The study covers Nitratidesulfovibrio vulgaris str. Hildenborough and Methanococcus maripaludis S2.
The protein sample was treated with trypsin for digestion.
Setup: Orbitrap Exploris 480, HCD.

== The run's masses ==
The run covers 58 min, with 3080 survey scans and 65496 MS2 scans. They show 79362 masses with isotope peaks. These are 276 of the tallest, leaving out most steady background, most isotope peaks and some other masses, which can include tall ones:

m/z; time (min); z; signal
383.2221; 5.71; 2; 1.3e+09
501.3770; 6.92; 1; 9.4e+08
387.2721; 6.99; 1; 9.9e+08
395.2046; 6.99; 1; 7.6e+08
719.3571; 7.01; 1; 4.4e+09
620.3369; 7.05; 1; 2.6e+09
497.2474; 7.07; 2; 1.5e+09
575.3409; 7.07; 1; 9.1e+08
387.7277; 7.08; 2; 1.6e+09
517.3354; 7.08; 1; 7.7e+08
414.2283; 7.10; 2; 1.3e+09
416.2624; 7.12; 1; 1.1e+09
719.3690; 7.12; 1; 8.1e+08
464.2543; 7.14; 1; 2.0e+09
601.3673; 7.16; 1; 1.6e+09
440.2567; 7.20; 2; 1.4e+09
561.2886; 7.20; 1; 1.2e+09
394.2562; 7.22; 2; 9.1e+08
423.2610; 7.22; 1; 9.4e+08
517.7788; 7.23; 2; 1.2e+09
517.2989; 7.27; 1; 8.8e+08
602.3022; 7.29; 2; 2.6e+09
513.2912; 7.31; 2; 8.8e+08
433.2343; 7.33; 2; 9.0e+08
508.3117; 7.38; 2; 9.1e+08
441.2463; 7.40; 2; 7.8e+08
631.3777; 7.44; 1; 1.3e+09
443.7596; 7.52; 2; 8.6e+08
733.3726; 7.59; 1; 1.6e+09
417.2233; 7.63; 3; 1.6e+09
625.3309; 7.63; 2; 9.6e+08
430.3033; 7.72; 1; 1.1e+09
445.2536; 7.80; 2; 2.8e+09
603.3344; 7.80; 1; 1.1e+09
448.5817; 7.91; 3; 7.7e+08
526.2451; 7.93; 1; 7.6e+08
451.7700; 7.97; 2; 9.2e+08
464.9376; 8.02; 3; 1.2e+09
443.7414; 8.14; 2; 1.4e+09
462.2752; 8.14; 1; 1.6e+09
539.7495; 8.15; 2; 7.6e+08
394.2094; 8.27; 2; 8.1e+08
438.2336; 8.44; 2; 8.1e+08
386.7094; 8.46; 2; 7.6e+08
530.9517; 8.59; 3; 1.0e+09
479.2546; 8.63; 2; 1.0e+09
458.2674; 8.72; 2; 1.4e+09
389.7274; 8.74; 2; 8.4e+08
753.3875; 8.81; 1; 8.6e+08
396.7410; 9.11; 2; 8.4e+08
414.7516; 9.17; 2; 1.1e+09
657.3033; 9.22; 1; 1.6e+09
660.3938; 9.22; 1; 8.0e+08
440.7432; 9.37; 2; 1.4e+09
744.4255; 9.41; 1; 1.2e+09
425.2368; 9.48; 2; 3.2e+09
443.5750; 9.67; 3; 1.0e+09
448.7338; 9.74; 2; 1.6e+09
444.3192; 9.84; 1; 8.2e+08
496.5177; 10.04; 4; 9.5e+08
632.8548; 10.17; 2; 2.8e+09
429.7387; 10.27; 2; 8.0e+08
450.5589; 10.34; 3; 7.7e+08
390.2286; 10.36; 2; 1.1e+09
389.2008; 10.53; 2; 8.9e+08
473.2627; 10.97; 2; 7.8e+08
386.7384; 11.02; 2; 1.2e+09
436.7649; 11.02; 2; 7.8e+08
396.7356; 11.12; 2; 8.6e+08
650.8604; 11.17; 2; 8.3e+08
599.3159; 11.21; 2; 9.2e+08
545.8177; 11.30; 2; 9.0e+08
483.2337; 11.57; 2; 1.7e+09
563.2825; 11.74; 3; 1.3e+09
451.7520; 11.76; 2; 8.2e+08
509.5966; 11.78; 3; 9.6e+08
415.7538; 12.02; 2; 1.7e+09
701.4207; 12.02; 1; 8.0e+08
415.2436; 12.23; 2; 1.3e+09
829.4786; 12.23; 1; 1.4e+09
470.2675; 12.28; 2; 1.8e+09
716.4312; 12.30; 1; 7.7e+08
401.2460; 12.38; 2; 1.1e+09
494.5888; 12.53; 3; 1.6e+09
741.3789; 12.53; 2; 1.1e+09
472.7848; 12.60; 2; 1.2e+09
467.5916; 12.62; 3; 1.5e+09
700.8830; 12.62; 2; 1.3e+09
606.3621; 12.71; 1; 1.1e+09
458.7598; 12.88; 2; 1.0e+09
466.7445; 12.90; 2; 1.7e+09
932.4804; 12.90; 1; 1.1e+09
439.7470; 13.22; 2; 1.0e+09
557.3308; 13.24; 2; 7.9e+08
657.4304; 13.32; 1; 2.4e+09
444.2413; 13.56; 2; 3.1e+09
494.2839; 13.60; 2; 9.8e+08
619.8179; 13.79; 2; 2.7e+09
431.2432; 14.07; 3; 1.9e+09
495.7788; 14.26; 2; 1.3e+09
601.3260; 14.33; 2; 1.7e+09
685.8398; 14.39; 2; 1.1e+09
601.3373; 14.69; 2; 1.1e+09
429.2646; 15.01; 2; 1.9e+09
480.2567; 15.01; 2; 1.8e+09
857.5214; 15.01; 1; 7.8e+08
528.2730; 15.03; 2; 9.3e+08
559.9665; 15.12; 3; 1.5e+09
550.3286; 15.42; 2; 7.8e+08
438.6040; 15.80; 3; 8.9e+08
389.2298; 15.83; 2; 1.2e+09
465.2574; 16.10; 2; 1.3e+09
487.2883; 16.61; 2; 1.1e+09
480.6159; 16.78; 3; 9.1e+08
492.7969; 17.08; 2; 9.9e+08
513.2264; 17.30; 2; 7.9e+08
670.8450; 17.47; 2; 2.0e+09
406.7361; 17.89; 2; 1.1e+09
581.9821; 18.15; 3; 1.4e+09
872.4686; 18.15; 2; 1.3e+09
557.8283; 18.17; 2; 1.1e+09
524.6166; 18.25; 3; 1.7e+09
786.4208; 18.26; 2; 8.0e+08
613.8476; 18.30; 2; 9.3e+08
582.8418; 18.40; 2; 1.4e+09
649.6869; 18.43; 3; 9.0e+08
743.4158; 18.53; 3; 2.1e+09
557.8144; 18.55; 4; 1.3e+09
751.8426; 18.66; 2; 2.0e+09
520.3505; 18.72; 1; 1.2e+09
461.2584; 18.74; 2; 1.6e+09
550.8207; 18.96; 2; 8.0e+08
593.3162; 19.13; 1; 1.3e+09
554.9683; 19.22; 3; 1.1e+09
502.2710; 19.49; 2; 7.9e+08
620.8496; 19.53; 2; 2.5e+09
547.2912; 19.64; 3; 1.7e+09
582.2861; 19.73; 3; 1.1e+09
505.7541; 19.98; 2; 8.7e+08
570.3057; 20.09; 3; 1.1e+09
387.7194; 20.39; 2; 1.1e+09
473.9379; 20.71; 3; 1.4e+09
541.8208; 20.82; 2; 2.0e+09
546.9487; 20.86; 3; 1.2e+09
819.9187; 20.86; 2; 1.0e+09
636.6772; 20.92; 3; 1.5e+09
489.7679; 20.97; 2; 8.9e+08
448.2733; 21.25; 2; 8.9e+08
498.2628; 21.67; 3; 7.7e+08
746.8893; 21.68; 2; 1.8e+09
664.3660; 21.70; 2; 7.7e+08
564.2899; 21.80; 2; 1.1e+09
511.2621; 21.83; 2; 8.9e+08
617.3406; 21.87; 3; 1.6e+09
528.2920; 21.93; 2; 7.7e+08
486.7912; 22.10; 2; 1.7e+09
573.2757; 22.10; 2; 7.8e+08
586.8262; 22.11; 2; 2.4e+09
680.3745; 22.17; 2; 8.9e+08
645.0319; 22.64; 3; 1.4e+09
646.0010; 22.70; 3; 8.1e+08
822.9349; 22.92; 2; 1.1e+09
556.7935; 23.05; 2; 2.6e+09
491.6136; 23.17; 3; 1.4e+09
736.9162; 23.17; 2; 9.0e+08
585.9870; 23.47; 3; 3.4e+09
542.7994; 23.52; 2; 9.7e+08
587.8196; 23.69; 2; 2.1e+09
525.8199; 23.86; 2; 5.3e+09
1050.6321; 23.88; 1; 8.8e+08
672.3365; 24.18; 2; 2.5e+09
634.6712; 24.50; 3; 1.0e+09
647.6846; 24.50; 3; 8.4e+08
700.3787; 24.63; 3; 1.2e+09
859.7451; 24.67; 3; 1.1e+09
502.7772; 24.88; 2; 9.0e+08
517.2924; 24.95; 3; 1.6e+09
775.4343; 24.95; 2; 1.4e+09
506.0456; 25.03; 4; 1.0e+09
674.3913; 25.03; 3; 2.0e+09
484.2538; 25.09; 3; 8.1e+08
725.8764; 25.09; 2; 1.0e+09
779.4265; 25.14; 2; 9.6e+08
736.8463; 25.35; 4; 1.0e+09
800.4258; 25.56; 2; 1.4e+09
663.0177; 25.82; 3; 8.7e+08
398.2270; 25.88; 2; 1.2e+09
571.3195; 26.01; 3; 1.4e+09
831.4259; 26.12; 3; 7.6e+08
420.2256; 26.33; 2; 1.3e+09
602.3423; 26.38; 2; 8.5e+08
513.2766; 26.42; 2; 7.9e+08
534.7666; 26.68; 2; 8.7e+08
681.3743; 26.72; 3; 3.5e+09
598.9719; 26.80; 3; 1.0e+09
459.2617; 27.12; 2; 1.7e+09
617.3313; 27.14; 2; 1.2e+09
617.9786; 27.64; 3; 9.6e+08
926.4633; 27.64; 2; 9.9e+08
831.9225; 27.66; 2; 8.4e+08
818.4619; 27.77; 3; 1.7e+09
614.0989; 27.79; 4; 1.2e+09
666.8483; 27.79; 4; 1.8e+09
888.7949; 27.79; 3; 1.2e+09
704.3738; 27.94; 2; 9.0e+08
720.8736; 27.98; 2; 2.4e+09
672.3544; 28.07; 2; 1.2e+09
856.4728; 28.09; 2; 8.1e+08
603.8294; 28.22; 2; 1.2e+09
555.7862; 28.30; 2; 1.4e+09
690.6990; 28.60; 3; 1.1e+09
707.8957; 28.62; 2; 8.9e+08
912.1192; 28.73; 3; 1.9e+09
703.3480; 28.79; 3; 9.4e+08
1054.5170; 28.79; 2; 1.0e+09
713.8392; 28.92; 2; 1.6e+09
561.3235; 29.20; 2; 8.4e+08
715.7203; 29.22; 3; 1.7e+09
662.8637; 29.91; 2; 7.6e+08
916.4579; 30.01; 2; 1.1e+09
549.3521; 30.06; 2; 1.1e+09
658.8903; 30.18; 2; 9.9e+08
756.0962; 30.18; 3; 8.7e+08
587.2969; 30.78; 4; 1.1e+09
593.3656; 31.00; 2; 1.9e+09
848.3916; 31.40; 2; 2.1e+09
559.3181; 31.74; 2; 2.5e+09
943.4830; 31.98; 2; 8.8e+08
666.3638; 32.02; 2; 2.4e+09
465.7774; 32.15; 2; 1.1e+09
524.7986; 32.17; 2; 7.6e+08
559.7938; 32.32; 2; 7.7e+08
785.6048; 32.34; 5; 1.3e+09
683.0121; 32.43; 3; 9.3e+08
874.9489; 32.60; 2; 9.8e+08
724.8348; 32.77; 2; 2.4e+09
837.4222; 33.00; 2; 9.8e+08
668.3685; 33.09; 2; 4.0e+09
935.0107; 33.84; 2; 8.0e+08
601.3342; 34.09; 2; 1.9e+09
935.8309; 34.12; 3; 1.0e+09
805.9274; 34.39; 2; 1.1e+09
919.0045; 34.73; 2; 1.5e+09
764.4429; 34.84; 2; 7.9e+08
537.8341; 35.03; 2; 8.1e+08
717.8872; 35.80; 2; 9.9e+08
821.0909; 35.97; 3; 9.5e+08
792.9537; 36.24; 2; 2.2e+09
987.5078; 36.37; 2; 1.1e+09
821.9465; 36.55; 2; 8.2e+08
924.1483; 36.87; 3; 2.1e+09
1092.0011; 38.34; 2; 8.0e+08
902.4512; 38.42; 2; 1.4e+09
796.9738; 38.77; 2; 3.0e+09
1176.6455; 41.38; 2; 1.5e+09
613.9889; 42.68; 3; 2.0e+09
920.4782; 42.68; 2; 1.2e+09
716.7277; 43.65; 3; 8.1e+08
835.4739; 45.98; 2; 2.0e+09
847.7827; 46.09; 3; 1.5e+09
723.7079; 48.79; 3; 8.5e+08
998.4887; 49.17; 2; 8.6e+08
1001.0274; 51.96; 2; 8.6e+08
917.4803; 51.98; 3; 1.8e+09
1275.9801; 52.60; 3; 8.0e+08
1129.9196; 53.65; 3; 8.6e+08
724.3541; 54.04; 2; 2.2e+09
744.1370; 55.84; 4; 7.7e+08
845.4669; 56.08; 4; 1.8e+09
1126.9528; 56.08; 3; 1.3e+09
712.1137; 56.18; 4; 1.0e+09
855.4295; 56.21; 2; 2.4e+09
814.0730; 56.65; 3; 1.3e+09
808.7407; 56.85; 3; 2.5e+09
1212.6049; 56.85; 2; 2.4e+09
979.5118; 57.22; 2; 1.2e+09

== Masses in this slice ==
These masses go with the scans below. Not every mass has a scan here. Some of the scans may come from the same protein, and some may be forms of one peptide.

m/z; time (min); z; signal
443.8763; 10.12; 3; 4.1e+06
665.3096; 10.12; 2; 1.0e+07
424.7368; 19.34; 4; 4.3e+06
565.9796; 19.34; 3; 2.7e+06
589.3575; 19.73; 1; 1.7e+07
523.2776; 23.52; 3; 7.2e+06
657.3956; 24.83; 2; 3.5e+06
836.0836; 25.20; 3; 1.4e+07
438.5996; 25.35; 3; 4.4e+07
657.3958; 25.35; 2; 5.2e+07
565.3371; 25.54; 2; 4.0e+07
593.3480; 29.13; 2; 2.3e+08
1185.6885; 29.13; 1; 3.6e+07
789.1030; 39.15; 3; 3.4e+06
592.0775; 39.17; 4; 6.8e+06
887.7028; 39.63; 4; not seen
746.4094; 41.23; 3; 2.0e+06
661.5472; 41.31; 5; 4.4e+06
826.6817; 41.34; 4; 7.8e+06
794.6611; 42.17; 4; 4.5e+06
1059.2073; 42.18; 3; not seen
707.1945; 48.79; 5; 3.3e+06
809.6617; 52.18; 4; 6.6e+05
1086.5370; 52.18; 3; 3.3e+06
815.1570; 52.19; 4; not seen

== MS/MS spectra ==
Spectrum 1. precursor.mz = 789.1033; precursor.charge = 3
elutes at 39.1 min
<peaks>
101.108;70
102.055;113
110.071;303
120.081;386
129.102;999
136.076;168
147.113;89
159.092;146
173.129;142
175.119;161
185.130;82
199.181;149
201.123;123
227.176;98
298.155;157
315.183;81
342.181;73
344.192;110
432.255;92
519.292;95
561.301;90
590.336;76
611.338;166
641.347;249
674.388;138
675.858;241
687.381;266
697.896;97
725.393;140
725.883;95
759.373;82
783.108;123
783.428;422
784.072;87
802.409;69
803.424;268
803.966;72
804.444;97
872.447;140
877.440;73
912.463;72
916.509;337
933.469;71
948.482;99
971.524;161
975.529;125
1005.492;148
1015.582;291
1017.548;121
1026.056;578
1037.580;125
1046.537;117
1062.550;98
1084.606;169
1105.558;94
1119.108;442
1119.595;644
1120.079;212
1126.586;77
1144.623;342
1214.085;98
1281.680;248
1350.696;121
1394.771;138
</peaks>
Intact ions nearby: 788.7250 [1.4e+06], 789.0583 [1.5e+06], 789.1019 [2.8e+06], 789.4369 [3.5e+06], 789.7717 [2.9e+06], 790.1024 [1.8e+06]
Ranked matches:
  KWTDEVLVLHEVLEIEKER	0.99
Matched peaks: 101.108: a1+, 102.055: immonium E, 110.071: immonium H, 159.092: immonium W, 175.119: y1+, 298.155: b2-NH3+, 315.183: b2+, 432.255: y3+, 561.301: y4+, 611.338: b10++, 641.347: y10++, 674.388: y5+, 675.858: b11++, 697.896: y11++, 725.393: b12++, 759.373: b6+, 783.428: precursor-NH3+++, 803.424: y6+, 803.966: y13++, 872.447: b7+, 916.509: y7+, 971.524: b8+, 975.529: y16++, 1015.582: y8+, 1017.548: y17-NH3++, 1026.056: y17++, 1084.606: b9+, 1119.108: y18++, 1144.623: y9+, 1281.680: y10+, 1350.696: b11+, 1394.771: y11+

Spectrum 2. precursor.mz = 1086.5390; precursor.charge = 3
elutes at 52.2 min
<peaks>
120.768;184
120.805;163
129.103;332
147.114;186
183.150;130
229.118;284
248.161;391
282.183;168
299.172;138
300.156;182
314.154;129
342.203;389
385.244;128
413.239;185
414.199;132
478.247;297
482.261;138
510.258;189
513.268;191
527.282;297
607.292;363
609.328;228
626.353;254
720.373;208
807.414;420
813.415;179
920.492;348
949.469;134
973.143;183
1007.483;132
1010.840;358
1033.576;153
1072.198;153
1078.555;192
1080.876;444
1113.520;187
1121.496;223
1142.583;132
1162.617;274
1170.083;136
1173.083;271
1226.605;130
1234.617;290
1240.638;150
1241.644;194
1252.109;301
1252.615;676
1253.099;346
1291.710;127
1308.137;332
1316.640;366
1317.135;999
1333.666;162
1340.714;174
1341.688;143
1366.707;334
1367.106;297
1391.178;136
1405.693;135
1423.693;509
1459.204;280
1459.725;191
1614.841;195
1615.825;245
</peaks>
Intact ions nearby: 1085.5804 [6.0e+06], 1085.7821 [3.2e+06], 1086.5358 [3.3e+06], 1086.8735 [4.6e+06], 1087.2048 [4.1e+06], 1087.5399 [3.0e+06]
Ranked matches:
  LDIANVEGTPSEIFNDTEKELLSIETETK + a sodium ion in place of a proton (+21.982 Da) (site open)	0.90
Matched peaks: 129.103: y1-H2O+, 147.114: y1+, 229.118: b2+, 248.161: y2+, 299.172: IAN internal, 300.156: DIA internal, 342.203: b3+, 385.244: a4+, 413.239: b4+, 414.199: DIAN internal, 478.247: y4+, 510.258: b5-NH3+, 527.282: b5+, 607.292: y5+, 609.328: b6-NH3+, 626.353: b6+, 720.373: y6+, 807.414: y7+, 920.492: y8+, 1033.576: y9+, 1080.876: precursor-NH3+++, 1162.617: y10+, 1173.083: y20++, 1252.109: y22++, 1252.615: y22++ isotope, 1316.640: y23++, 1317.135: b24-H2O++

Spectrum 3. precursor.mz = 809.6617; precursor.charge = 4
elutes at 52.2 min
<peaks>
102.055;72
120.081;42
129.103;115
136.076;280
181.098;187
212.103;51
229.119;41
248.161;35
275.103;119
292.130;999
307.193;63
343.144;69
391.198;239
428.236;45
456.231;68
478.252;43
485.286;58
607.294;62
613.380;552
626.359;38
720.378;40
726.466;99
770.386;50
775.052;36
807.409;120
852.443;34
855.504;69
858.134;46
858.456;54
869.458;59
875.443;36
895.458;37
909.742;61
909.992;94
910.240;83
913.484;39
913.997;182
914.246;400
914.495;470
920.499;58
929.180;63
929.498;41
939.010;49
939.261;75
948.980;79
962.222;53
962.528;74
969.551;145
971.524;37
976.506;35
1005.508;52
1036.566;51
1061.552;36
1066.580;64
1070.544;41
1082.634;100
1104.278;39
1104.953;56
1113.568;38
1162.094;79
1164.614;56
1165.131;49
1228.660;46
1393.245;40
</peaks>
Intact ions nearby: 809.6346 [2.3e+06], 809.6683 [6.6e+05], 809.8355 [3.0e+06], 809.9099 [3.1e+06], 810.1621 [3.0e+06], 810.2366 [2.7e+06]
Against scan 2, the neutral mass is about 21.98 Da lighter. Shared peaks include that scan's b2+, b6+, y2+, y4+, y5+, y6+, y7+ and y8+. Moved by the same mass, divided by the ion's charge: scan 2's y20++ to 1162.094.
Ranked matches:
  LDIANVEGTPSEIFNDTEKELLSIETETK	0.90
Matched peaks: 102.055: immonium E, 120.081: immonium F, 129.103: y1-H2O+, 229.119: b2+, 248.161: y2+, 478.252: y4+, 607.294: y5+, 626.359: b6+, 720.378: y6+, 775.052: y20+++, 807.409: y7+, 875.443: y15++, 895.458: b9-H2O+, 920.499: y8+, 948.980: y16++, 1005.508: y17++, 1113.568: y19++, 1162.094: y20++
Probably co-isolated: YQVPGGMLSNLVSQLKEQGALDKFEEVLNEIPNVRK, charge 5, m/z 809.43; its peaks: 292.130: b2+, 391.198: b3+, 613.380: y5+, 726.466: y6+, 855.504: y7+, 969.551: y8+, 1082.634: y9+

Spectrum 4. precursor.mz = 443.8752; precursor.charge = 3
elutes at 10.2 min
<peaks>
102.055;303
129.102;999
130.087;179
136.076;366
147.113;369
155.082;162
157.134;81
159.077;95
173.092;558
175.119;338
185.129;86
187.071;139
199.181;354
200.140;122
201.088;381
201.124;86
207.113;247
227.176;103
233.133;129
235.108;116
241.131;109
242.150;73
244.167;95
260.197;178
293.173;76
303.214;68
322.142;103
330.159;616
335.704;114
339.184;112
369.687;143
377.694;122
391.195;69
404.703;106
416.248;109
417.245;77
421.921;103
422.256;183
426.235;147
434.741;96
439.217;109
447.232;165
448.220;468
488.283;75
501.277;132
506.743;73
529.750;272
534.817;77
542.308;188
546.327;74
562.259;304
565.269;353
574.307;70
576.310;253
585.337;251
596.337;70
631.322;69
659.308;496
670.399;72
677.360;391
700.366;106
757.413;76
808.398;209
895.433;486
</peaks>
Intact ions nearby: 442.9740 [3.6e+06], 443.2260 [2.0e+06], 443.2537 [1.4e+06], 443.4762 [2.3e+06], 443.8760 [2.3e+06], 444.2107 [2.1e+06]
Ranked matches:
  AEAYSMTGKTDR	0.99
Matched peaks: 102.055: immonium E, 136.076: immonium Y, 173.092: a2+, 175.119: y1+, 201.088: b2+, 322.142: AYS internal, 339.184: y6++, 391.195: y3+, 404.703: y7++, 439.217: y8-H2O++, 448.220: y8++, 501.277: y4-H2O+, 529.750: y9++, 565.269: y10++, 576.310: y5+, 677.360: y6+, 808.398: y7+, 895.433: y8+

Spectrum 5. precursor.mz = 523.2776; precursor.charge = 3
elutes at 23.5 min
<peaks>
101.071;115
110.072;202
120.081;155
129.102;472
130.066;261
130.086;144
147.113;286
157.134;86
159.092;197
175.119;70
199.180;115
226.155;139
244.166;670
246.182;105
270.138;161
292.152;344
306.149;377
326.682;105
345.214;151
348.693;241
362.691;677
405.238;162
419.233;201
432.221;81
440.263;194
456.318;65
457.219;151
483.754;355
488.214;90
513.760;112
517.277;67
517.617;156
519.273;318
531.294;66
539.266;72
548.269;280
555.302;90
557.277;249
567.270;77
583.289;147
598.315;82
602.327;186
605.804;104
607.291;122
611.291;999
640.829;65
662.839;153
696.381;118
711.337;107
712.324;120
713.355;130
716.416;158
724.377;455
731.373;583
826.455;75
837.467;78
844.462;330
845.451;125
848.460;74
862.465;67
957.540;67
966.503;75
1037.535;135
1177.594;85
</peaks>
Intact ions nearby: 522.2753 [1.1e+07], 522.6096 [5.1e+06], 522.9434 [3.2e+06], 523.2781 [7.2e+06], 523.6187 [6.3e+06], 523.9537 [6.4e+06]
Ranked matches:
  TDRTHLIEAWTPK	0.90
Matched peaks: 110.072: immonium H, 129.102: y1-H2O+, 130.086: y1-NH3+, 147.113: y1+, 159.092: immonium W, 226.155: y2-H2O+, 244.166: y2+, 306.149: b5++, 345.214: y3+, 362.691: b6++, 419.233: b7++, 483.754: b8++, 488.214: EAWT internal, 517.277: precursor-H2O+++, 519.273: b9++, 531.294: y4+, 602.327: y5+, 611.291: b5+, 662.839: b11++, 696.381: a6+, 724.377: b6+, 731.373: y6+, 837.467: b7+, 844.462: y7+, 957.540: y8+, 966.503: b8+, 1037.535: b9+

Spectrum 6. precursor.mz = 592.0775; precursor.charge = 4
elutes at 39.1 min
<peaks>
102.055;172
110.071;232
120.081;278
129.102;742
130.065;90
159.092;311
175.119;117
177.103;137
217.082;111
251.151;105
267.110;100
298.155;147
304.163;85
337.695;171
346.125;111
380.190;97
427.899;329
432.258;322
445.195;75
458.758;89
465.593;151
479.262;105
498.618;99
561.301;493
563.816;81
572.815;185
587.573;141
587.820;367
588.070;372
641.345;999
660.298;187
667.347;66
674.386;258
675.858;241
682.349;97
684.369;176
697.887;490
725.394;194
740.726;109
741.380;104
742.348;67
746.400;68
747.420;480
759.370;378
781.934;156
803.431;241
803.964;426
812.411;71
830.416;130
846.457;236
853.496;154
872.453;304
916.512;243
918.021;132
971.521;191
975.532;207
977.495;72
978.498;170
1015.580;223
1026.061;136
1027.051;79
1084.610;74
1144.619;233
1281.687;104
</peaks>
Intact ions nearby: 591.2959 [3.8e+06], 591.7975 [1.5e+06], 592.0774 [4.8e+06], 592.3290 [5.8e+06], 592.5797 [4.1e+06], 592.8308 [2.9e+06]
The same neutral mass as scan 1, at another charge and at about the same time. Recurring here: that scan's y8+, y9+, y10+, y10++, y11++, y13++, y16++ and y17++.
Ranked matches:
  KWTDEVLVLHEVLEIEKER	0.99
Matched peaks: 102.055: immonium E, 110.071: immonium H, 159.092: immonium W, 175.119: y1+, 217.082: TD internal, 251.151: LH internal, 267.110: HE internal, 298.155: b2-NH3+, 304.163: y2+, 337.695: y5++, 346.125: TDE internal, 380.190: b6++, 427.899: y10+++, 432.258: y3+, 445.195: TDEV internal, 458.758: y7++, 465.593: y11+++, 479.262: VLHE internal, 498.618: y12+++, 561.301: y4+, 563.816: y9-H2O++, 572.815: y9++, 587.573: precursor-H2O++++, 587.820: precursor-NH3++++, 588.070: precursor-NH3++++ isotope, 641.345: y10++, 660.298: b5+, 667.347: b11-NH3++, 674.386: y5+, 675.858: b11++, 684.369: y17+++, 697.887: y11++, 725.394: b12++, 742.348: b6-NH3+, 746.400: y18+++, 747.420: y12++, 759.370: b6+, 781.934: b13++, 803.431: y6+, 803.964: y13++, 846.457: b14++, 853.496: y14++, 872.453: b7+, 916.512: y7+, 918.021: y15++, 971.521: b8+, 975.532: y16++, 1015.580: y8+, 1026.061: y17++, 1084.610: b9+, 1144.619: y9+, 1281.687: y10+

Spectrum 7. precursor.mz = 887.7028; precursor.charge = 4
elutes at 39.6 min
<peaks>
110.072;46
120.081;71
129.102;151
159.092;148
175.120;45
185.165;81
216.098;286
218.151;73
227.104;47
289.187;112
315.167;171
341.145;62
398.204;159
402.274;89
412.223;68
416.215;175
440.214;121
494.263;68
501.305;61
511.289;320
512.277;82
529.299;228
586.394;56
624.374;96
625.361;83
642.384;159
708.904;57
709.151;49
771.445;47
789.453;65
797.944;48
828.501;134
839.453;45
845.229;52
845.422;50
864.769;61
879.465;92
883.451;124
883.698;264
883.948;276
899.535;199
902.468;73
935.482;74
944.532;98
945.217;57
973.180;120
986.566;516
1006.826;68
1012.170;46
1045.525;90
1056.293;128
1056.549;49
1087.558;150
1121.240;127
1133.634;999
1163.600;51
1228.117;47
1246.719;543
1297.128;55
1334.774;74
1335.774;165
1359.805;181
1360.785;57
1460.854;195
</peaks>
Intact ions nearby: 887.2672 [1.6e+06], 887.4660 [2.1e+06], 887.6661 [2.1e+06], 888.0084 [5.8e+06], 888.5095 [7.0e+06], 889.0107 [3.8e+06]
Ranked matches:
  WTDEVLVLHEVLEIEKERAEAYSMTGKTDR	0.90
Matched peaks: 110.072: immonium H, 159.092: immonium W, 175.120: y1+, 864.769: y22+++, 883.451: precursor-NH3++++, 883.698: precursor-NH3++++ isotope, 883.948: precursor-NH3++++ 2nd isotope, 902.468: y23+++, 935.482: y24+++, 973.180: y25+++, 1087.558: y28+++, 1121.240: y29+++, 1163.600: y20++, 1228.117: y21++
Probably co-isolated: TNVTLIFSANQALLAAK, charge 2, m/z 888.01; its peaks: 216.098: b2+, 218.151: y2+, 289.187: y3+, 315.167: b3+, 402.274: y4+, 416.215: b4+, 529.299: b5+, 586.394: y6+, 642.384: b6+, 789.453: b7+, 828.501: y8+, 899.535: y9+, 986.566: y10+, 1133.634: y11+, 1246.719: y12+, 1359.805: y13+, 1460.854: y14+

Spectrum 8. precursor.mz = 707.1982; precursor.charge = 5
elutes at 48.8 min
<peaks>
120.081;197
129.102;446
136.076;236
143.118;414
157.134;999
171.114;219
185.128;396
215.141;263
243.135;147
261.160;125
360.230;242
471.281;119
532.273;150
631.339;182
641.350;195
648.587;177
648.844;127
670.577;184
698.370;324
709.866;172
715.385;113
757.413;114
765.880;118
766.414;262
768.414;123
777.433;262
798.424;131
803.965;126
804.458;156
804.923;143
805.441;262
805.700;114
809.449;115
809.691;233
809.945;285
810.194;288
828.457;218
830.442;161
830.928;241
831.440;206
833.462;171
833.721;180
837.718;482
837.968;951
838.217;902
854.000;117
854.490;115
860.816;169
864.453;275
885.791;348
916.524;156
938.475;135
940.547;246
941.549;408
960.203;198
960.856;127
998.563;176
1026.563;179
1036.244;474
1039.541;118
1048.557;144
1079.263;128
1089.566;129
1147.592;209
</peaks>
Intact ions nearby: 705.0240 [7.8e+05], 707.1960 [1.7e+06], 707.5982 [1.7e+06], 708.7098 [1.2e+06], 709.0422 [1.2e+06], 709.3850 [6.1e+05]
Against scan 1, this peptide measures about 1166.67 Da heavier. Recurring here: that scan's y7+, y10++ and y13++.
Ranked matches:
  AILENLNALSKKWTDEVLVLHEVLEIEKER	0.55
  something else	0.45
Matched peaks: 157.134: a2+, 185.128: b2+, 641.350: y10++, 768.414: b7+, 803.965: y13++, 860.816: y21+++, 916.524: y7+, 960.203: y24+++, 998.563: y8-NH3+

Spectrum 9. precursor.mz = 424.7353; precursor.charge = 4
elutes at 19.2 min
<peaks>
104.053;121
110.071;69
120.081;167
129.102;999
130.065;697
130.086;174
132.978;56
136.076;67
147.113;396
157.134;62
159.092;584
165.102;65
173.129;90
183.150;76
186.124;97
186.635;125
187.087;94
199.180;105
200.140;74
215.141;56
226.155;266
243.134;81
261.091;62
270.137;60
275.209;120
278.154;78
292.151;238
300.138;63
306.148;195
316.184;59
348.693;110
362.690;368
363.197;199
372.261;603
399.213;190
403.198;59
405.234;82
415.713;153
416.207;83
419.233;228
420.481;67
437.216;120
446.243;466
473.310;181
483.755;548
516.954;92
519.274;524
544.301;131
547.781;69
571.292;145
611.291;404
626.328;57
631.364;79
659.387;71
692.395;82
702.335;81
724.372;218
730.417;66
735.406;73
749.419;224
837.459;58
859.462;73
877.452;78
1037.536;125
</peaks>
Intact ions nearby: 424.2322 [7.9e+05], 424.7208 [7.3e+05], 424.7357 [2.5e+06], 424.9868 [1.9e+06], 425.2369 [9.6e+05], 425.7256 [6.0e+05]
Compared with scan 5, this peptide measures about 128.10 Da heavier. Recurring here: scan 5's b6+, b6++, b7+, b7++, b8++, b9+, b9++ and y1+. Shifted by that mass: scan 5's y2+ to 372.261 (y3+ here), y3+ to 473.310 (y4+ here), y4+ to 659.387 (y5+ here), y5+ to 730.417 (y6+ here), y6+ to 859.462 (y7+ here).
Ranked matches:
  TDRTHLIEAWTPKK	0.99
Matched peaks: 110.071: immonium H, 129.102: y1-H2O+, 130.086: y1-NH3+, 147.113: y1+, 159.092: immonium W, 186.635: y3++, 215.141: IE-CO internal, 226.155: PK internal, 243.134: IE internal, 275.209: y2+, 306.148: b5++, 362.690: b6++, 372.261: y3+, 419.233: b7++, 420.481: precursor-NH3++++, 473.310: y4+, 483.755: b8++, 519.274: b9++, 611.291: b5+, 659.387: y5+, 724.372: b6+, 730.417: y6+, 837.459: b7+, 859.462: y7+, 1037.536: b9+

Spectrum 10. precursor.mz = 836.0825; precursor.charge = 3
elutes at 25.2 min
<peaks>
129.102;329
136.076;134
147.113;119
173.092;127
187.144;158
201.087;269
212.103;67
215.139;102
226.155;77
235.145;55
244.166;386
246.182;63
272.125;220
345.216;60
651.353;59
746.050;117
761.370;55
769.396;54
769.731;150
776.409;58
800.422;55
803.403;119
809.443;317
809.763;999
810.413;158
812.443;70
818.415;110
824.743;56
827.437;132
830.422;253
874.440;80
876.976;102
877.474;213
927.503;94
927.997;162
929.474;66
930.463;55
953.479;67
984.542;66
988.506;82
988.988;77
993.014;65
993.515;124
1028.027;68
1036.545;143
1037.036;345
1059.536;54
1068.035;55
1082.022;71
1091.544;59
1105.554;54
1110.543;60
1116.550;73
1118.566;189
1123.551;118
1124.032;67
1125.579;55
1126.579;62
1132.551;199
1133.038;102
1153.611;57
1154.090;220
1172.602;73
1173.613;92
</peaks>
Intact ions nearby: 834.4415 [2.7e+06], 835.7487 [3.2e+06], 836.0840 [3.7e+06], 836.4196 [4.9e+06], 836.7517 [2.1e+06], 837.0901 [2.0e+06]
Against scan 5, the neutral mass is about 938.41 Da heavier. The peaks in common include that scan's y1+, y2+ and y3+.
Ranked matches:
  AEAYSMTGKTDRTHLIEAWTPK	0.90
Matched peaks: 129.102: y1-H2O+, 136.076: immonium Y, 147.113: y1+, 173.092: a2+, 201.087: b2+, 226.155: y2-H2O+, 244.166: y2+, 272.125: b3+, 345.216: y3+, 769.396: y20+++, 827.437: y7-NH3+, 830.422: precursor-NH3+++, 876.976: y15++, 877.474: y15++ isotope, 927.503: y16++, 927.997: y16++ isotope, 993.014: y17++, 993.515: y17++ isotope, 1028.027: y18-NH3++, 1036.545: y18++

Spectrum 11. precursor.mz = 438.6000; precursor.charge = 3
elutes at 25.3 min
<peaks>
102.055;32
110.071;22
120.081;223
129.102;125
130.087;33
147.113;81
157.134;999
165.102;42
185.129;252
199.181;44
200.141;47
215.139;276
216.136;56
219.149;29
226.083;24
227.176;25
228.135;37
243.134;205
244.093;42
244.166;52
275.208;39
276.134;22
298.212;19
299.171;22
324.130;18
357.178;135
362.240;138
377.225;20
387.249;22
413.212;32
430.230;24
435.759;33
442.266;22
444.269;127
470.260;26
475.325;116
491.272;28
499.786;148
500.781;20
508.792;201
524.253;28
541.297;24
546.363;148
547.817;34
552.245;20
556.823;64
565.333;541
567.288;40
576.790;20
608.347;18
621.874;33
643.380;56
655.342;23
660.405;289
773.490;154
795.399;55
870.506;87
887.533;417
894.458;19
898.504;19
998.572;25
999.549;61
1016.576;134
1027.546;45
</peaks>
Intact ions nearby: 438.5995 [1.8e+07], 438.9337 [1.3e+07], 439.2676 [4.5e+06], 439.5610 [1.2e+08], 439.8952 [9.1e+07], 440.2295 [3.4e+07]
Ranked matches:
  AILENLNALSKK	0.99
Matched peaks: 102.055: immonium E, 129.102: y1-H2O+, 130.087: y1-NH3+, 147.113: y1+, 157.134: a2+, 185.129: b2+, 199.181: IL-CO internal, 200.141: NL-CO internal, 215.139: LE-CO internal, 216.136: SK internal, 226.083: EN-H2O internal, 227.176: IL internal, 228.135: NL internal, 243.134: LE internal, 244.093: EN internal, 275.208: y2+, 298.212: b3+, 299.171: LNA internal, 357.178: LEN internal, 362.240: y3+, 377.225: y10+++, 387.249: y7++, 413.212: NLNA internal, 435.759: y8-NH3++, 444.269: y8++, 470.260: ILEN internal, 475.325: y4+, 499.786: y9-H2O++, 508.792: y9++, 541.297: b5+, 546.363: y5+, 556.823: y10-NH3++, 565.333: y10++, 621.874: y11++, 643.380: y6-NH3+, 660.405: y6+, 773.490: y7+, 870.506: y8-NH3+, 887.533: y8+, 998.572: y9-H2O+, 999.549: y9-NH3+, 1016.576: y9+

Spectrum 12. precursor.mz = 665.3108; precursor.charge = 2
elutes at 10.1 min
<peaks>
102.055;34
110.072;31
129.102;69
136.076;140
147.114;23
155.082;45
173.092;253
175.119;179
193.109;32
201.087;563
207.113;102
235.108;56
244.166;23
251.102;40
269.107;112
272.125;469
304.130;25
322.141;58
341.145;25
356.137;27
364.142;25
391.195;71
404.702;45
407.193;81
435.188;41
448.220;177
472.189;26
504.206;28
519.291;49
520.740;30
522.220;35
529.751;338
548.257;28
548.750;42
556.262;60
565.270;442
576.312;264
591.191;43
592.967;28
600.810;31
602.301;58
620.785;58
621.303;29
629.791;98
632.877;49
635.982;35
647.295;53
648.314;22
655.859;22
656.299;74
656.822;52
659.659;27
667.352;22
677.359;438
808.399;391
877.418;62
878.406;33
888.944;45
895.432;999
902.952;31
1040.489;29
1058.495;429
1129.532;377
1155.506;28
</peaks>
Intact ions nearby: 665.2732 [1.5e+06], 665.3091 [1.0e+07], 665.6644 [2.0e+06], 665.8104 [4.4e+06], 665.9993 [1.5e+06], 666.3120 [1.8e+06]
The same neutral mass as scan 4, in a different charge state and at about the same time. Shared peaks include that scan's y5+, y6+, y7+, y7++, y8+, y8++, y9++ and y10++.
Ranked matches:
  AEAYSMTGKTDR	0.99
Matched peaks: 102.055: immonium E, 136.076: immonium Y, 173.092: a2+, 175.119: y1+, 201.087: b2+, 207.113: AY-CO internal, 235.108: AY internal, 251.102: YS internal, 272.125: b3+, 304.130: AYS-H2O internal, 322.141: AYS internal, 391.195: y3+, 404.702: y7++, 407.193: a4+, 435.188: b4+, 448.220: y8++, 504.206: b5-H2O+, 519.291: y4+, 520.740: b10++, 522.220: b5+, 529.751: y9++, 556.262: y10-H2O++, 565.270: y10++, 576.312: y5+, 620.785: y11-H2O++, 629.791: y11++, 656.299: precursor-H2O++, 677.359: y6+, 808.399: y7+, 877.418: y8-H2O+, 878.406: y8-NH3+, 895.432: y8+, 1058.495: y9+, 1129.532: y10+, 1155.506: b11+

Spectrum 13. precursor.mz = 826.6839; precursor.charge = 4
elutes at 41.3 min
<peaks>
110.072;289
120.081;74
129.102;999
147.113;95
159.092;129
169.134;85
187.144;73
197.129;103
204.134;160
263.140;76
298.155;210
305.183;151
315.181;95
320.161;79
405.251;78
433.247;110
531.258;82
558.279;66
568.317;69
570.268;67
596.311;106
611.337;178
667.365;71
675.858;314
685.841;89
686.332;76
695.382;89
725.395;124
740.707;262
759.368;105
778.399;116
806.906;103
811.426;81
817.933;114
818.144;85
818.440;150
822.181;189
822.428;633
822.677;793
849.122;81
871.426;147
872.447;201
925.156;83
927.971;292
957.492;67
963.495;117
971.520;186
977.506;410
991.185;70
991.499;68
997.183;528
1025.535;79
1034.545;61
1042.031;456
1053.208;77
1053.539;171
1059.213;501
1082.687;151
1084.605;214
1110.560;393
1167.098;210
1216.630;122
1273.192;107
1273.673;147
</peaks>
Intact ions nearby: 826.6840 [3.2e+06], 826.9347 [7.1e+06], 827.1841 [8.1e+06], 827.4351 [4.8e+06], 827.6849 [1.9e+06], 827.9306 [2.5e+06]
Compared with scan 1, the neutral mass is about 938.42 Da heavier. Shared peaks include that scan's b2+, b6+, b7+, b8+, b9+, b10++, b11++ and b12++. Moved by the same mass, divided by the ion's charge: that scan's y10++ to 1110.560 (y19++ here), y11++ to 1167.098 (y20++ here), y13++ to 1273.192 (y22++ here).
Ranked matches:
  KWTDEVLVLHEVLEIEKERAEAYSMTGK	0.99
Matched peaks: 110.072: immonium H, 129.102: y1-H2O+, 147.113: y1+, 159.092: immonium W, 204.134: y2+, 298.155: b2-NH3+, 305.183: y3+, 315.181: b2+, 531.258: b4+, 611.337: b10++, 675.858: b11++, 685.841: y12++, 725.395: b12++, 740.707: y19+++, 759.368: b6+, 778.399: y20+++, 806.906: y14++, 811.426: y21+++, 822.181: precursor-H2O++++, 822.428: precursor-NH3++++, 822.677: precursor-NH3++++ isotope, 849.122: y22+++, 871.426: y15++, 872.447: b7+, 925.156: y24+++, 927.971: y16++, 963.495: y25+++, 971.520: b8+, 977.506: y17++, 997.183: y26+++, 1042.031: y18++, 1053.208: b27+++, 1053.539: b27+++ isotope, 1059.213: y27+++, 1084.605: b9+, 1110.560: y19++, 1167.098: y20++, 1216.630: y21++, 1273.192: y22++

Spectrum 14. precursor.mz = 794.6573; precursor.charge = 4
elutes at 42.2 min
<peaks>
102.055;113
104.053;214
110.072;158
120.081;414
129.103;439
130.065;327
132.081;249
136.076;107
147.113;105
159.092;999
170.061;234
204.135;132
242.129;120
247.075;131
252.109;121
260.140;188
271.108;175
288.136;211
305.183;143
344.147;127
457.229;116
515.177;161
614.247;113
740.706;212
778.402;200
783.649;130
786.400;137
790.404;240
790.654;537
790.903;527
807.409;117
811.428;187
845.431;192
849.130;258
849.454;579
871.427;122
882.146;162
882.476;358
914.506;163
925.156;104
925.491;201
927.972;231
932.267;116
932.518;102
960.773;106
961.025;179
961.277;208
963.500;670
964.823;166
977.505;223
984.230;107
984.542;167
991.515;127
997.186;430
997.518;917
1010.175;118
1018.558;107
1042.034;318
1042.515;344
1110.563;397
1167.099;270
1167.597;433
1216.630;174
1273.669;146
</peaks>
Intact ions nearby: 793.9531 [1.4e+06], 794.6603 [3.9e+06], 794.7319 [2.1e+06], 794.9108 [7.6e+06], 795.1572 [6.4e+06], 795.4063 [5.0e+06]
Compared with scan 13, this peptide measures about 128.11 Da lighter. The peaks in common include scan 13's y20++, y20+++, y21++, y21+++, y22+++, y24+++, y25+++ and y26+++.
Ranked matches:
  WTDEVLVLHEVLEIEKERAEAYSMTGK	0.99
Matched peaks: 102.055: immonium E, 104.053: immonium M, 110.072: immonium H, 129.103: y1-H2O+, 136.076: immonium Y, 147.113: y1+, 159.092: immonium W, 204.135: y2+, 260.140: a2+, 288.136: b2+, 305.183: y3+, 344.147: DEV internal, 457.229: DEVL internal, 740.706: y19+++, 778.402: y20+++, 790.404: precursor-NH3++++, 790.654: precursor-NH3++++ isotope, 790.903: precursor-NH3++++ 2nd isotope, 811.428: y21+++, 849.130: y22+++, 871.427: y15++, 882.146: y23+++, 882.476: y23+++ isotope, 925.156: y24+++, 925.491: y24+++ isotope, 927.972: y16++, 963.500: y25+++, 977.505: y17++, 997.186: y26+++, 997.518: y26+++ isotope, 1042.034: y18++, 1110.563: y19++, 1167.099: y20++, 1167.597: y20++ isotope, 1216.630: y21++

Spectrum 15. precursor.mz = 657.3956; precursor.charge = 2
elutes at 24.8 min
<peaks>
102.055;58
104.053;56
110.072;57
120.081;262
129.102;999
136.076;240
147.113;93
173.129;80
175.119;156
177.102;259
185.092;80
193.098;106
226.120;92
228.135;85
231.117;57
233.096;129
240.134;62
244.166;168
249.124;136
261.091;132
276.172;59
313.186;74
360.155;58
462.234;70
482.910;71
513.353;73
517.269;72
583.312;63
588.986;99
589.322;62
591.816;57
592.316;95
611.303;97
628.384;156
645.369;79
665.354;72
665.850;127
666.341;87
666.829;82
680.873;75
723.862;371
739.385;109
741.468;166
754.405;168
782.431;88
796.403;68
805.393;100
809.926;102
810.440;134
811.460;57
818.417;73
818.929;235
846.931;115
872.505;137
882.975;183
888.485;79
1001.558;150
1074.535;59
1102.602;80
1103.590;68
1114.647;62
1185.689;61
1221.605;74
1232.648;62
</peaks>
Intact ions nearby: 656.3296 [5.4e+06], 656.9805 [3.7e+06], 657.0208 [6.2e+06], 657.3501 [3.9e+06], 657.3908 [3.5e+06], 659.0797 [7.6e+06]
Ranked matches:
  KAILENLNALSK	0.90
Matched peaks: 102.055: immonium E, 129.102: y1-H2O+, 147.113: y1+, 888.485: y8+, 1001.558: y9+, 1114.647: y10+, 1185.689: y11+

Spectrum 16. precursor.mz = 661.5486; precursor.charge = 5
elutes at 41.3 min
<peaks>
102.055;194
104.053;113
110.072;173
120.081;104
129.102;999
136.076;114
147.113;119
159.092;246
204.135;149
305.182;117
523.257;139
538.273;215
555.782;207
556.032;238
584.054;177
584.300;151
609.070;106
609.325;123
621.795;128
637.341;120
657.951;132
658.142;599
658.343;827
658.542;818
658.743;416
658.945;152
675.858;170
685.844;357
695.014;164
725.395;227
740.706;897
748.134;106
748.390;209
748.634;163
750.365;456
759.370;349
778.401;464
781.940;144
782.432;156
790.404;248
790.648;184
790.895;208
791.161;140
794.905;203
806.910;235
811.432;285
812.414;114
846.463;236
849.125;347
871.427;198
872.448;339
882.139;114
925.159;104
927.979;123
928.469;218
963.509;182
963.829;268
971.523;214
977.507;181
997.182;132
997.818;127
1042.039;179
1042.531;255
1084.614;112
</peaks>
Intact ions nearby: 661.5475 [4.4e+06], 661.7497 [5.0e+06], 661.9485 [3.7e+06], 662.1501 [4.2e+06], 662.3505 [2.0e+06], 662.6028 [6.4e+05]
The same neutral mass as scan 13, in a different charge state and at about the same time. Shared peaks include that scan's y18++, y19+++, y20+++, y21+++, y22+++, y24+++, y25+++ and y26+++.
Ranked matches:
  KWTDEVLVLHEVLEIEKERAEAYSMTGK	0.99
Matched peaks: 102.055: immonium E, 104.053: immonium M, 110.072: immonium H, 129.102: y1-H2O+, 136.076: immonium Y, 147.113: y1+, 159.092: immonium W, 204.135: y2+, 305.182: y3+, 523.257: y5+, 538.273: y14+++, 621.795: y11++, 657.951: precursor-H2O^5, 658.142: precursor-NH3^5, 658.343: precursor-NH3^5 isotope, 658.542: precursor-NH3^5 2nd isotope, 658.743: precursor-NH3^5 3rd isotope, 675.858: b11++, 685.844: y12++, 695.014: y18+++, 725.395: b12++, 740.706: y19+++, 750.365: y13++, 759.370: b6+, 778.401: y20+++, 781.940: b13++, 806.910: y14++, 811.432: y21+++, 846.463: b14++, 849.125: y22+++, 871.427: y15++, 872.448: b7+, 882.139: y23+++, 925.159: y24+++, 927.979: y16++, 963.509: y25+++, 971.523: b8+, 977.507: y17++, 997.182: y26+++, 1042.039: y18++, 1084.614: b9+

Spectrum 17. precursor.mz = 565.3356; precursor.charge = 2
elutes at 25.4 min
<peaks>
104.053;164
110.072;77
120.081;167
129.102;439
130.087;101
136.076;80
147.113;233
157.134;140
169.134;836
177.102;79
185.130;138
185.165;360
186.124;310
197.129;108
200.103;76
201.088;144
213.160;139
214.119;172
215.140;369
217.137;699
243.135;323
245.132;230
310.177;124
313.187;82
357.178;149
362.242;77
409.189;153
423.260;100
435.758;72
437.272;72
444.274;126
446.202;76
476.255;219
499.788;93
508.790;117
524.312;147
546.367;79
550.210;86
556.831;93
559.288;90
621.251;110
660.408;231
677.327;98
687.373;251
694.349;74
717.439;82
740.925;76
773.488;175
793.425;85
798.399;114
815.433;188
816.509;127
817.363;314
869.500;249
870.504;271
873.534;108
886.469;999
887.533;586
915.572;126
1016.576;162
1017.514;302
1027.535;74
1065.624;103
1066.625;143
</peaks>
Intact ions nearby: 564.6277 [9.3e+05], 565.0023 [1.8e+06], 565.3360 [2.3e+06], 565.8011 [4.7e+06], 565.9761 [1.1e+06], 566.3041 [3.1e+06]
Relative to scan 11, the neutral mass is about 184.12 Da lighter. Shared peaks include scan 11's y3+, y5+, y6+, y7+, y8+, y8++, y9+ and y9++. Moved by the same mass: scan 11's b5+ to 357.178 (b3+ here).
Ranked matches:
  LENLNALSKK	0.99
Matched peaks: 129.102: y1-H2O+, 130.087: y1-NH3+, 147.113: y1+, 215.140: a2+, 243.135: b2+, 357.178: b3+, 362.242: y3+, 435.758: y8-NH3++, 444.274: y8++, 499.788: y9-H2O++, 508.790: y9++, 546.367: y5+, 660.408: y6+, 773.488: y7+, 870.504: y8-NH3+, 887.533: y8+, 1016.576: y9+

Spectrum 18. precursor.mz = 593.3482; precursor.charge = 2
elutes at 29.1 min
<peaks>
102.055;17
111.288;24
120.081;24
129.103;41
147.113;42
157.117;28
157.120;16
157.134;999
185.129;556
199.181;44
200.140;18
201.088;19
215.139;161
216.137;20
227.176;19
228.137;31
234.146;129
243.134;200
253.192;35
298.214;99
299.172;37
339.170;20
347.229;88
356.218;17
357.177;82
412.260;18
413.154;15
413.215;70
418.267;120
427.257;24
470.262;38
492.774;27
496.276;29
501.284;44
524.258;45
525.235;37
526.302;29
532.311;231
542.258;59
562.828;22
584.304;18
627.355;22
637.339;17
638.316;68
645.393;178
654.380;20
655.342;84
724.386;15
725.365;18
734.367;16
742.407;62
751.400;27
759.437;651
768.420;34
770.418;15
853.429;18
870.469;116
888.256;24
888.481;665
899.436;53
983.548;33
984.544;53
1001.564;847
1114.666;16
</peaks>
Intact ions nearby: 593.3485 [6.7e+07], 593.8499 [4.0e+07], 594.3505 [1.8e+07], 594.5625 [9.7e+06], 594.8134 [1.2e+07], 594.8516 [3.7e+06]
Relative to scan 15, the neutral mass is about 128.09 Da lighter. The peaks in common include scan 15's y1+, y8+ and y9+.
Ranked matches:
  AILENLNALSK	0.99
Matched peaks: 102.055: immonium E, 129.103: y1-H2O+, 147.113: y1+, 157.134: a2+, 185.129: b2+, 199.181: IL-CO internal, 200.140: NL-CO internal, 215.139: LE-CO internal, 216.137: y2-H2O+, 227.176: IL internal, 228.137: NL internal, 234.146: y2+, 243.134: LE internal, 298.214: b3+, 299.172: LNA internal, 339.170: LEN-H2O internal, 347.229: y3+, 356.218: ILE internal, 357.177: LEN internal, 413.215: NLNA internal, 418.267: y4+, 427.257: b4+, 470.262: ILEN internal, 492.774: y9-NH3++, 501.284: y9++, 532.311: y5+, 645.393: y6+, 654.380: b6+, 742.407: y7-NH3+, 751.400: b7-NH3+, 759.437: y7+, 768.420: b7+, 870.469: y8-H2O+, 888.481: y8+, 983.548: y9-H2O+, 984.544: y9-NH3+, 1001.564: y9+

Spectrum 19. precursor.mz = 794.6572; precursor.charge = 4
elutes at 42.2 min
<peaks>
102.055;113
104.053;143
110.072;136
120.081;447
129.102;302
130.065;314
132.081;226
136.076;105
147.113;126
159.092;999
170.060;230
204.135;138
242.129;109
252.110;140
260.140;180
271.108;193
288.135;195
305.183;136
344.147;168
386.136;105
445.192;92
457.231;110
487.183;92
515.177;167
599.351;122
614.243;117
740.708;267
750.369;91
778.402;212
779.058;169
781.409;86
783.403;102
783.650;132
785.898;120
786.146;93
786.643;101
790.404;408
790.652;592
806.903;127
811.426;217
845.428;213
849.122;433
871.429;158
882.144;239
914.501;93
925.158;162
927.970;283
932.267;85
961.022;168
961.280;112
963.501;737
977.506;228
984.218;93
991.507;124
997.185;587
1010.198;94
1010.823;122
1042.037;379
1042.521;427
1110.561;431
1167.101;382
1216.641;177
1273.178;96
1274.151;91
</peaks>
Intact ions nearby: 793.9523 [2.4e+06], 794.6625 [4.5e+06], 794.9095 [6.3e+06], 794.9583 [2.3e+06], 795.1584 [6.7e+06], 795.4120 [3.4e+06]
The same precursor as scan 14 and at about the same time. Recurring here: that scan's y20+++, y21++, y21+++, y22+++, y23+++, y24+++, y25+++ and y26+++.
Ranked matches:
  WTDEVLVLHEVLEIEKERAEAYSMTGK	0.99
Matched peaks: 102.055: immonium E, 104.053: immonium M, 110.072: immonium H, 129.102: y1-H2O+, 136.076: immonium Y, 147.113: y1+, 159.092: immonium W, 204.135: y2+, 260.140: a2+, 288.135: b2+, 305.183: y3+, 344.147: DEV internal, 445.192: TDEV internal, 457.231: DEVL internal, 740.708: y19+++, 750.369: y13++, 778.402: y20+++, 790.404: precursor-NH3++++, 790.652: precursor-NH3++++ isotope, 806.903: y14++, 811.426: y21+++, 849.122: y22+++, 871.429: y15++, 882.144: y23+++, 925.158: y24+++, 927.970: y16++, 963.501: y25+++, 977.506: y17++, 991.507: b25+++, 997.185: y26+++, 1042.037: y18++, 1110.561: y19++, 1167.101: y20++, 1216.641: y21++, 1273.178: y22++

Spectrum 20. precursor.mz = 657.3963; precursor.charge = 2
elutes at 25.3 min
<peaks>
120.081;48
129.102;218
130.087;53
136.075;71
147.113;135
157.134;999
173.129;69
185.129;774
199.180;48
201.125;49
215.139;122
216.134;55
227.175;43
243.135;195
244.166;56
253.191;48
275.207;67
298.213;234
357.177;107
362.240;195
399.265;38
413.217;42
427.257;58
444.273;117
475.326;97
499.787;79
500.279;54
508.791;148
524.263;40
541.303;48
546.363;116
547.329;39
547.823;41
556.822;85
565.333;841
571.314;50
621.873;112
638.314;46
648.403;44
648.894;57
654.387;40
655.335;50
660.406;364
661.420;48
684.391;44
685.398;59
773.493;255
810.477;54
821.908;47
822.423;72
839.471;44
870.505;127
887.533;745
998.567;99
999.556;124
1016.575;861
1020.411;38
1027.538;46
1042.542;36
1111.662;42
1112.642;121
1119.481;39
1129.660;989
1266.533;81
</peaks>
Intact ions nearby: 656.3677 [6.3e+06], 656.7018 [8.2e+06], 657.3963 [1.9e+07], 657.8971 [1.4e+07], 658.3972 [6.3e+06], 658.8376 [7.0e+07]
The same neutral mass as scan 11, in a different charge state and at about the same time. The peaks in common include scan 11's y6+, y7+, y8+, y8++, y9+, y9++, y10++ and y11++.
Ranked matches:
  AILENLNALSKK	0.99
Matched peaks: 129.102: y1-H2O+, 130.087: y1-NH3+, 147.113: y1+, 157.134: a2+, 173.129: LS-CO internal, 185.129: b2+, 199.180: IL-CO internal, 201.125: LS internal, 215.139: LE-CO internal, 216.134: SK internal, 227.175: IL internal, 243.135: LE internal, 275.207: y2+, 298.213: b3+, 357.177: LEN internal, 362.240: y3+, 413.217: NLNA internal, 427.257: b4+, 444.273: y8++, 475.326: y4+, 499.787: y9-H2O++, 500.279: y9-NH3++, 508.791: y9++, 541.303: b5+, 546.363: y5+, 556.822: y10-NH3++, 565.333: y10++, 621.873: y11++, 654.387: b6+, 660.406: y6+, 773.493: y7+, 839.471: b8+, 870.505: y8-NH3+, 887.533: y8+, 998.567: y9-H2O+, 999.556: y9-NH3+, 1016.575: y9+, 1111.662: y10-H2O+, 1112.642: y10-NH3+, 1129.660: y10+

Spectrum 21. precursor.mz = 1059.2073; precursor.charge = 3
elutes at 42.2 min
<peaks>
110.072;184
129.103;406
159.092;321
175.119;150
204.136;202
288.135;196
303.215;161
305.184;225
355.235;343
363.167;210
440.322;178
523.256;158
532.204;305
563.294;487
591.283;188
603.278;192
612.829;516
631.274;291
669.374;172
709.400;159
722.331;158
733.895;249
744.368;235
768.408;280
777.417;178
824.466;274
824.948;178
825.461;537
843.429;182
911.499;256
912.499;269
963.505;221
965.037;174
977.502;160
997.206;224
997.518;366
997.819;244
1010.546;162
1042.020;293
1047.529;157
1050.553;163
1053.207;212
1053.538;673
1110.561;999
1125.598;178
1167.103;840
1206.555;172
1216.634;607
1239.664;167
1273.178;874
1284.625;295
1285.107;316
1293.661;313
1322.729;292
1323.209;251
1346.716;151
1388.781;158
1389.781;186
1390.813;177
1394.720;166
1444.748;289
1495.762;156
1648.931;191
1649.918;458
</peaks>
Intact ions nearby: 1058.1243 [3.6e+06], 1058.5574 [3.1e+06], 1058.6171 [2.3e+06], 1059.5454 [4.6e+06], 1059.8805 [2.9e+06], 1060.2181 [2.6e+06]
The same neutral mass as scan 14, in a different charge state and at about the same time. Recurring here: that scan's y2+, y3+, y17++, y18++, y19++, y20++, y21++ and y25+++.
Ranked matches:
  WTDEVLVLHEVLEIEKERAEAYSMTGK	0.90
Matched peaks: 110.072: immonium H, 129.103: y1-H2O+, 159.092: immonium W, 204.136: y2+, 288.135: b2+, 305.184: y3+, 523.256: y5+, 532.204: b4+, 603.278: a5+, 631.274: b5+, 744.368: b6+, 843.429: b7+, 963.505: y25+++, 977.502: y17++, 1042.020: y18++, 1053.207: precursor-H2O+++, 1053.538: precursor-NH3+++, 1110.561: y19++, 1167.103: y20++, 1216.634: y21++, 1273.178: y22++, 1322.729: y23++, 1444.748: y25++

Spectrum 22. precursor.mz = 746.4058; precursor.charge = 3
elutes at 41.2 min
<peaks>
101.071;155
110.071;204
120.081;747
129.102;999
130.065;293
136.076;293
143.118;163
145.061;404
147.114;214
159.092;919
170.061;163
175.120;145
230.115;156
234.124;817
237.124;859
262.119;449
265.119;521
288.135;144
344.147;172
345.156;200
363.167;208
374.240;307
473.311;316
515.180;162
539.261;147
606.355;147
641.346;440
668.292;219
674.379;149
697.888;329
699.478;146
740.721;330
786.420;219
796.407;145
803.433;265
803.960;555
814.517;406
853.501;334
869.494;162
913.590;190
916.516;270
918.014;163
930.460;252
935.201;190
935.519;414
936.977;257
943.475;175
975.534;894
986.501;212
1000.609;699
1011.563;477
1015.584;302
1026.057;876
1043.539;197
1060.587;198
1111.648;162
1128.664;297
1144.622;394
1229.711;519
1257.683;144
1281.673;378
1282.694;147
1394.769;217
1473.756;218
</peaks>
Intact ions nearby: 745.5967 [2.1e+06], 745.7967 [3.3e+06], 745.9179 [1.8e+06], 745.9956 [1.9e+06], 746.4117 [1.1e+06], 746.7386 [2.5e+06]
Relative to scan 6, the neutral mass is about 128.09 Da lighter. Recurring here: scan 6's y10+, y10++, y11++, y13++, y14++, y15++, y16++ and y17++.
Ranked matches:
  WTDEVLVLHEVLEIEKER	0.99
Matched peaks: 110.071: immonium H, 159.092: immonium W, 175.120: y1+, 288.135: b2+, 344.147: DEV internal, 641.346: y10++, 674.379: y5+, 697.888: y11++, 740.721: precursor-NH3+++, 803.433: y6+, 803.960: y13++, 853.501: y14++, 916.516: y7+, 918.014: y15++, 975.534: y16++, 1015.584: y8+, 1026.057: y17++, 1144.622: y9+, 1281.673: y10+, 1394.769: y11+
Probably co-isolated: NFTQSVDLIVNLK, charge 2, m/z 745.92; its peaks: 147.114: y1+, 262.119: b2+, 363.167: b3+, 374.240: y3+, 473.311: y4+, 699.478: y6+, 1000.609: y9+, 1128.664: y10+, 1229.711: y11+

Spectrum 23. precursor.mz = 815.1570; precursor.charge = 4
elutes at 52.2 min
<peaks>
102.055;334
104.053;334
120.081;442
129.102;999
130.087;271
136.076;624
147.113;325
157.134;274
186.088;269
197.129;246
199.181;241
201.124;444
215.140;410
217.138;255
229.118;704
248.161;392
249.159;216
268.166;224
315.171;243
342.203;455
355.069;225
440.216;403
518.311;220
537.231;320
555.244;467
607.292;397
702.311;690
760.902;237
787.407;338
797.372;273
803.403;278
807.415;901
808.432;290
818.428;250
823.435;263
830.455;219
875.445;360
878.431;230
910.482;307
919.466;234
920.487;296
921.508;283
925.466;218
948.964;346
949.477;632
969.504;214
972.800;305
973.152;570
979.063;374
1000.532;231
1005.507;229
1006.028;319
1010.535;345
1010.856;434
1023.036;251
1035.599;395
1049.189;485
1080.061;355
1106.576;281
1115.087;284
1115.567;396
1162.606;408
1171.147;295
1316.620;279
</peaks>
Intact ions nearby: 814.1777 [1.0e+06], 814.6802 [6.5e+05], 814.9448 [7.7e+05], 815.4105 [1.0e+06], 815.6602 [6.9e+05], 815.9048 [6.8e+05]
The same neutral mass as scan 2, in a different charge state and at about the same time. Recurring here: that scan's b3+, y1+, y2+, y5+, y7+, y8+, y10+ and y23++.
Ranked matches:
  LDIANVEGTPSEIFNDTEKELLSIETETK + a sodium ion in place of a proton (+21.982 Da) (site open)	0.90
Matched peaks: 102.055: immonium E, 120.081: immonium F, 129.102: y1-H2O+, 130.087: y1-NH3+, 147.113: y1+, 201.124: a2+, 229.118: b2+, 248.161: y2+, 342.203: b3+, 607.292: y5+, 760.902: y13++, 807.415: y7+, 818.428: y14++, 875.445: y15++, 920.487: y8+, 948.964: y16++, 972.800: y26+++, 1005.507: y17++, 1010.535: b10+, 1162.606: y10+, 1316.620: y23++

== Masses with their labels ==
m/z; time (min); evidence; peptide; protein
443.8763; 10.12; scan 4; AEAYSMTGKTDR; atpI
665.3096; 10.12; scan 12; AEAYSMTGKTDR; atpI
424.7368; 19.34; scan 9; TDRTHLIEAWTPKK; atpI
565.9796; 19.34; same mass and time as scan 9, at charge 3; TDRTHLIEAWTPKK; atpI
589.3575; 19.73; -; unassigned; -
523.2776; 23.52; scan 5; TDRTHLIEAWTPK; atpI
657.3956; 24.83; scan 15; KAILENLNALSK; atpI
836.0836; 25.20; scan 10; AEAYSMTGKTDRTHLIEAWTPK; atpI
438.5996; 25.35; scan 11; AILENLNALSKK; atpI
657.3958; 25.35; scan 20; AILENLNALSKK; atpI
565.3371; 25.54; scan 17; LENLNALSKK; atpI
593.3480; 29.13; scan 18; AILENLNALSK; atpI
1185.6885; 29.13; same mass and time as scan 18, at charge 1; AILENLNALSK; atpI
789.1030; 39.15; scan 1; KWTDEVLVLHEVLEIEKER; atpI
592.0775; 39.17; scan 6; KWTDEVLVLHEVLEIEKER; atpI
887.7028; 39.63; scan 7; WTDEVLVLHEVLEIEKERAEAYSMTGKTDR; atpI
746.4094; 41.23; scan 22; WTDEVLVLHEVLEIEKER; atpI
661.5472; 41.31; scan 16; KWTDEVLVLHEVLEIEKERAEAYSMTGK; atpI
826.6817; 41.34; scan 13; KWTDEVLVLHEVLEIEKERAEAYSMTGK; atpI
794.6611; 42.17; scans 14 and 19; WTDEVLVLHEVLEIEKERAEAYSMTGK; atpI
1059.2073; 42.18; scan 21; WTDEVLVLHEVLEIEKERAEAYSMTGK; atpI
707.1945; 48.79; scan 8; AILENLNALSKKWTDEVLVLHEVLEIEKER (uncertain); atpI, if the peptide is right
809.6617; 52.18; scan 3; LDIANVEGTPSEIFNDTEKELLSIETETK; atpI
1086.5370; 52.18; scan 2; LDIANVEGTPSEIFNDTEKELLSIETETK, carrying a sodium ion in place of a proton (+21.982 Da) at an undetermined site; atpI
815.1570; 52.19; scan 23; LDIANVEGTPSEIFNDTEKELLSIETETK + a sodium ion in place of a proton (+21.982 Da) (site open); atpI

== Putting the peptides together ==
- Scans 1, 2, 3, 4, 5, 6, 7, 9, 10, 11, 12, 13, 14, 15, 16, 17, 18, 19, 20, 21, 22 and 23: 14 peptides of A-type ATP synthase subunit I (atpI, Q6LYF2). These scans cover residues 236-317 of its 686 residues. Scan 8 may belong here too.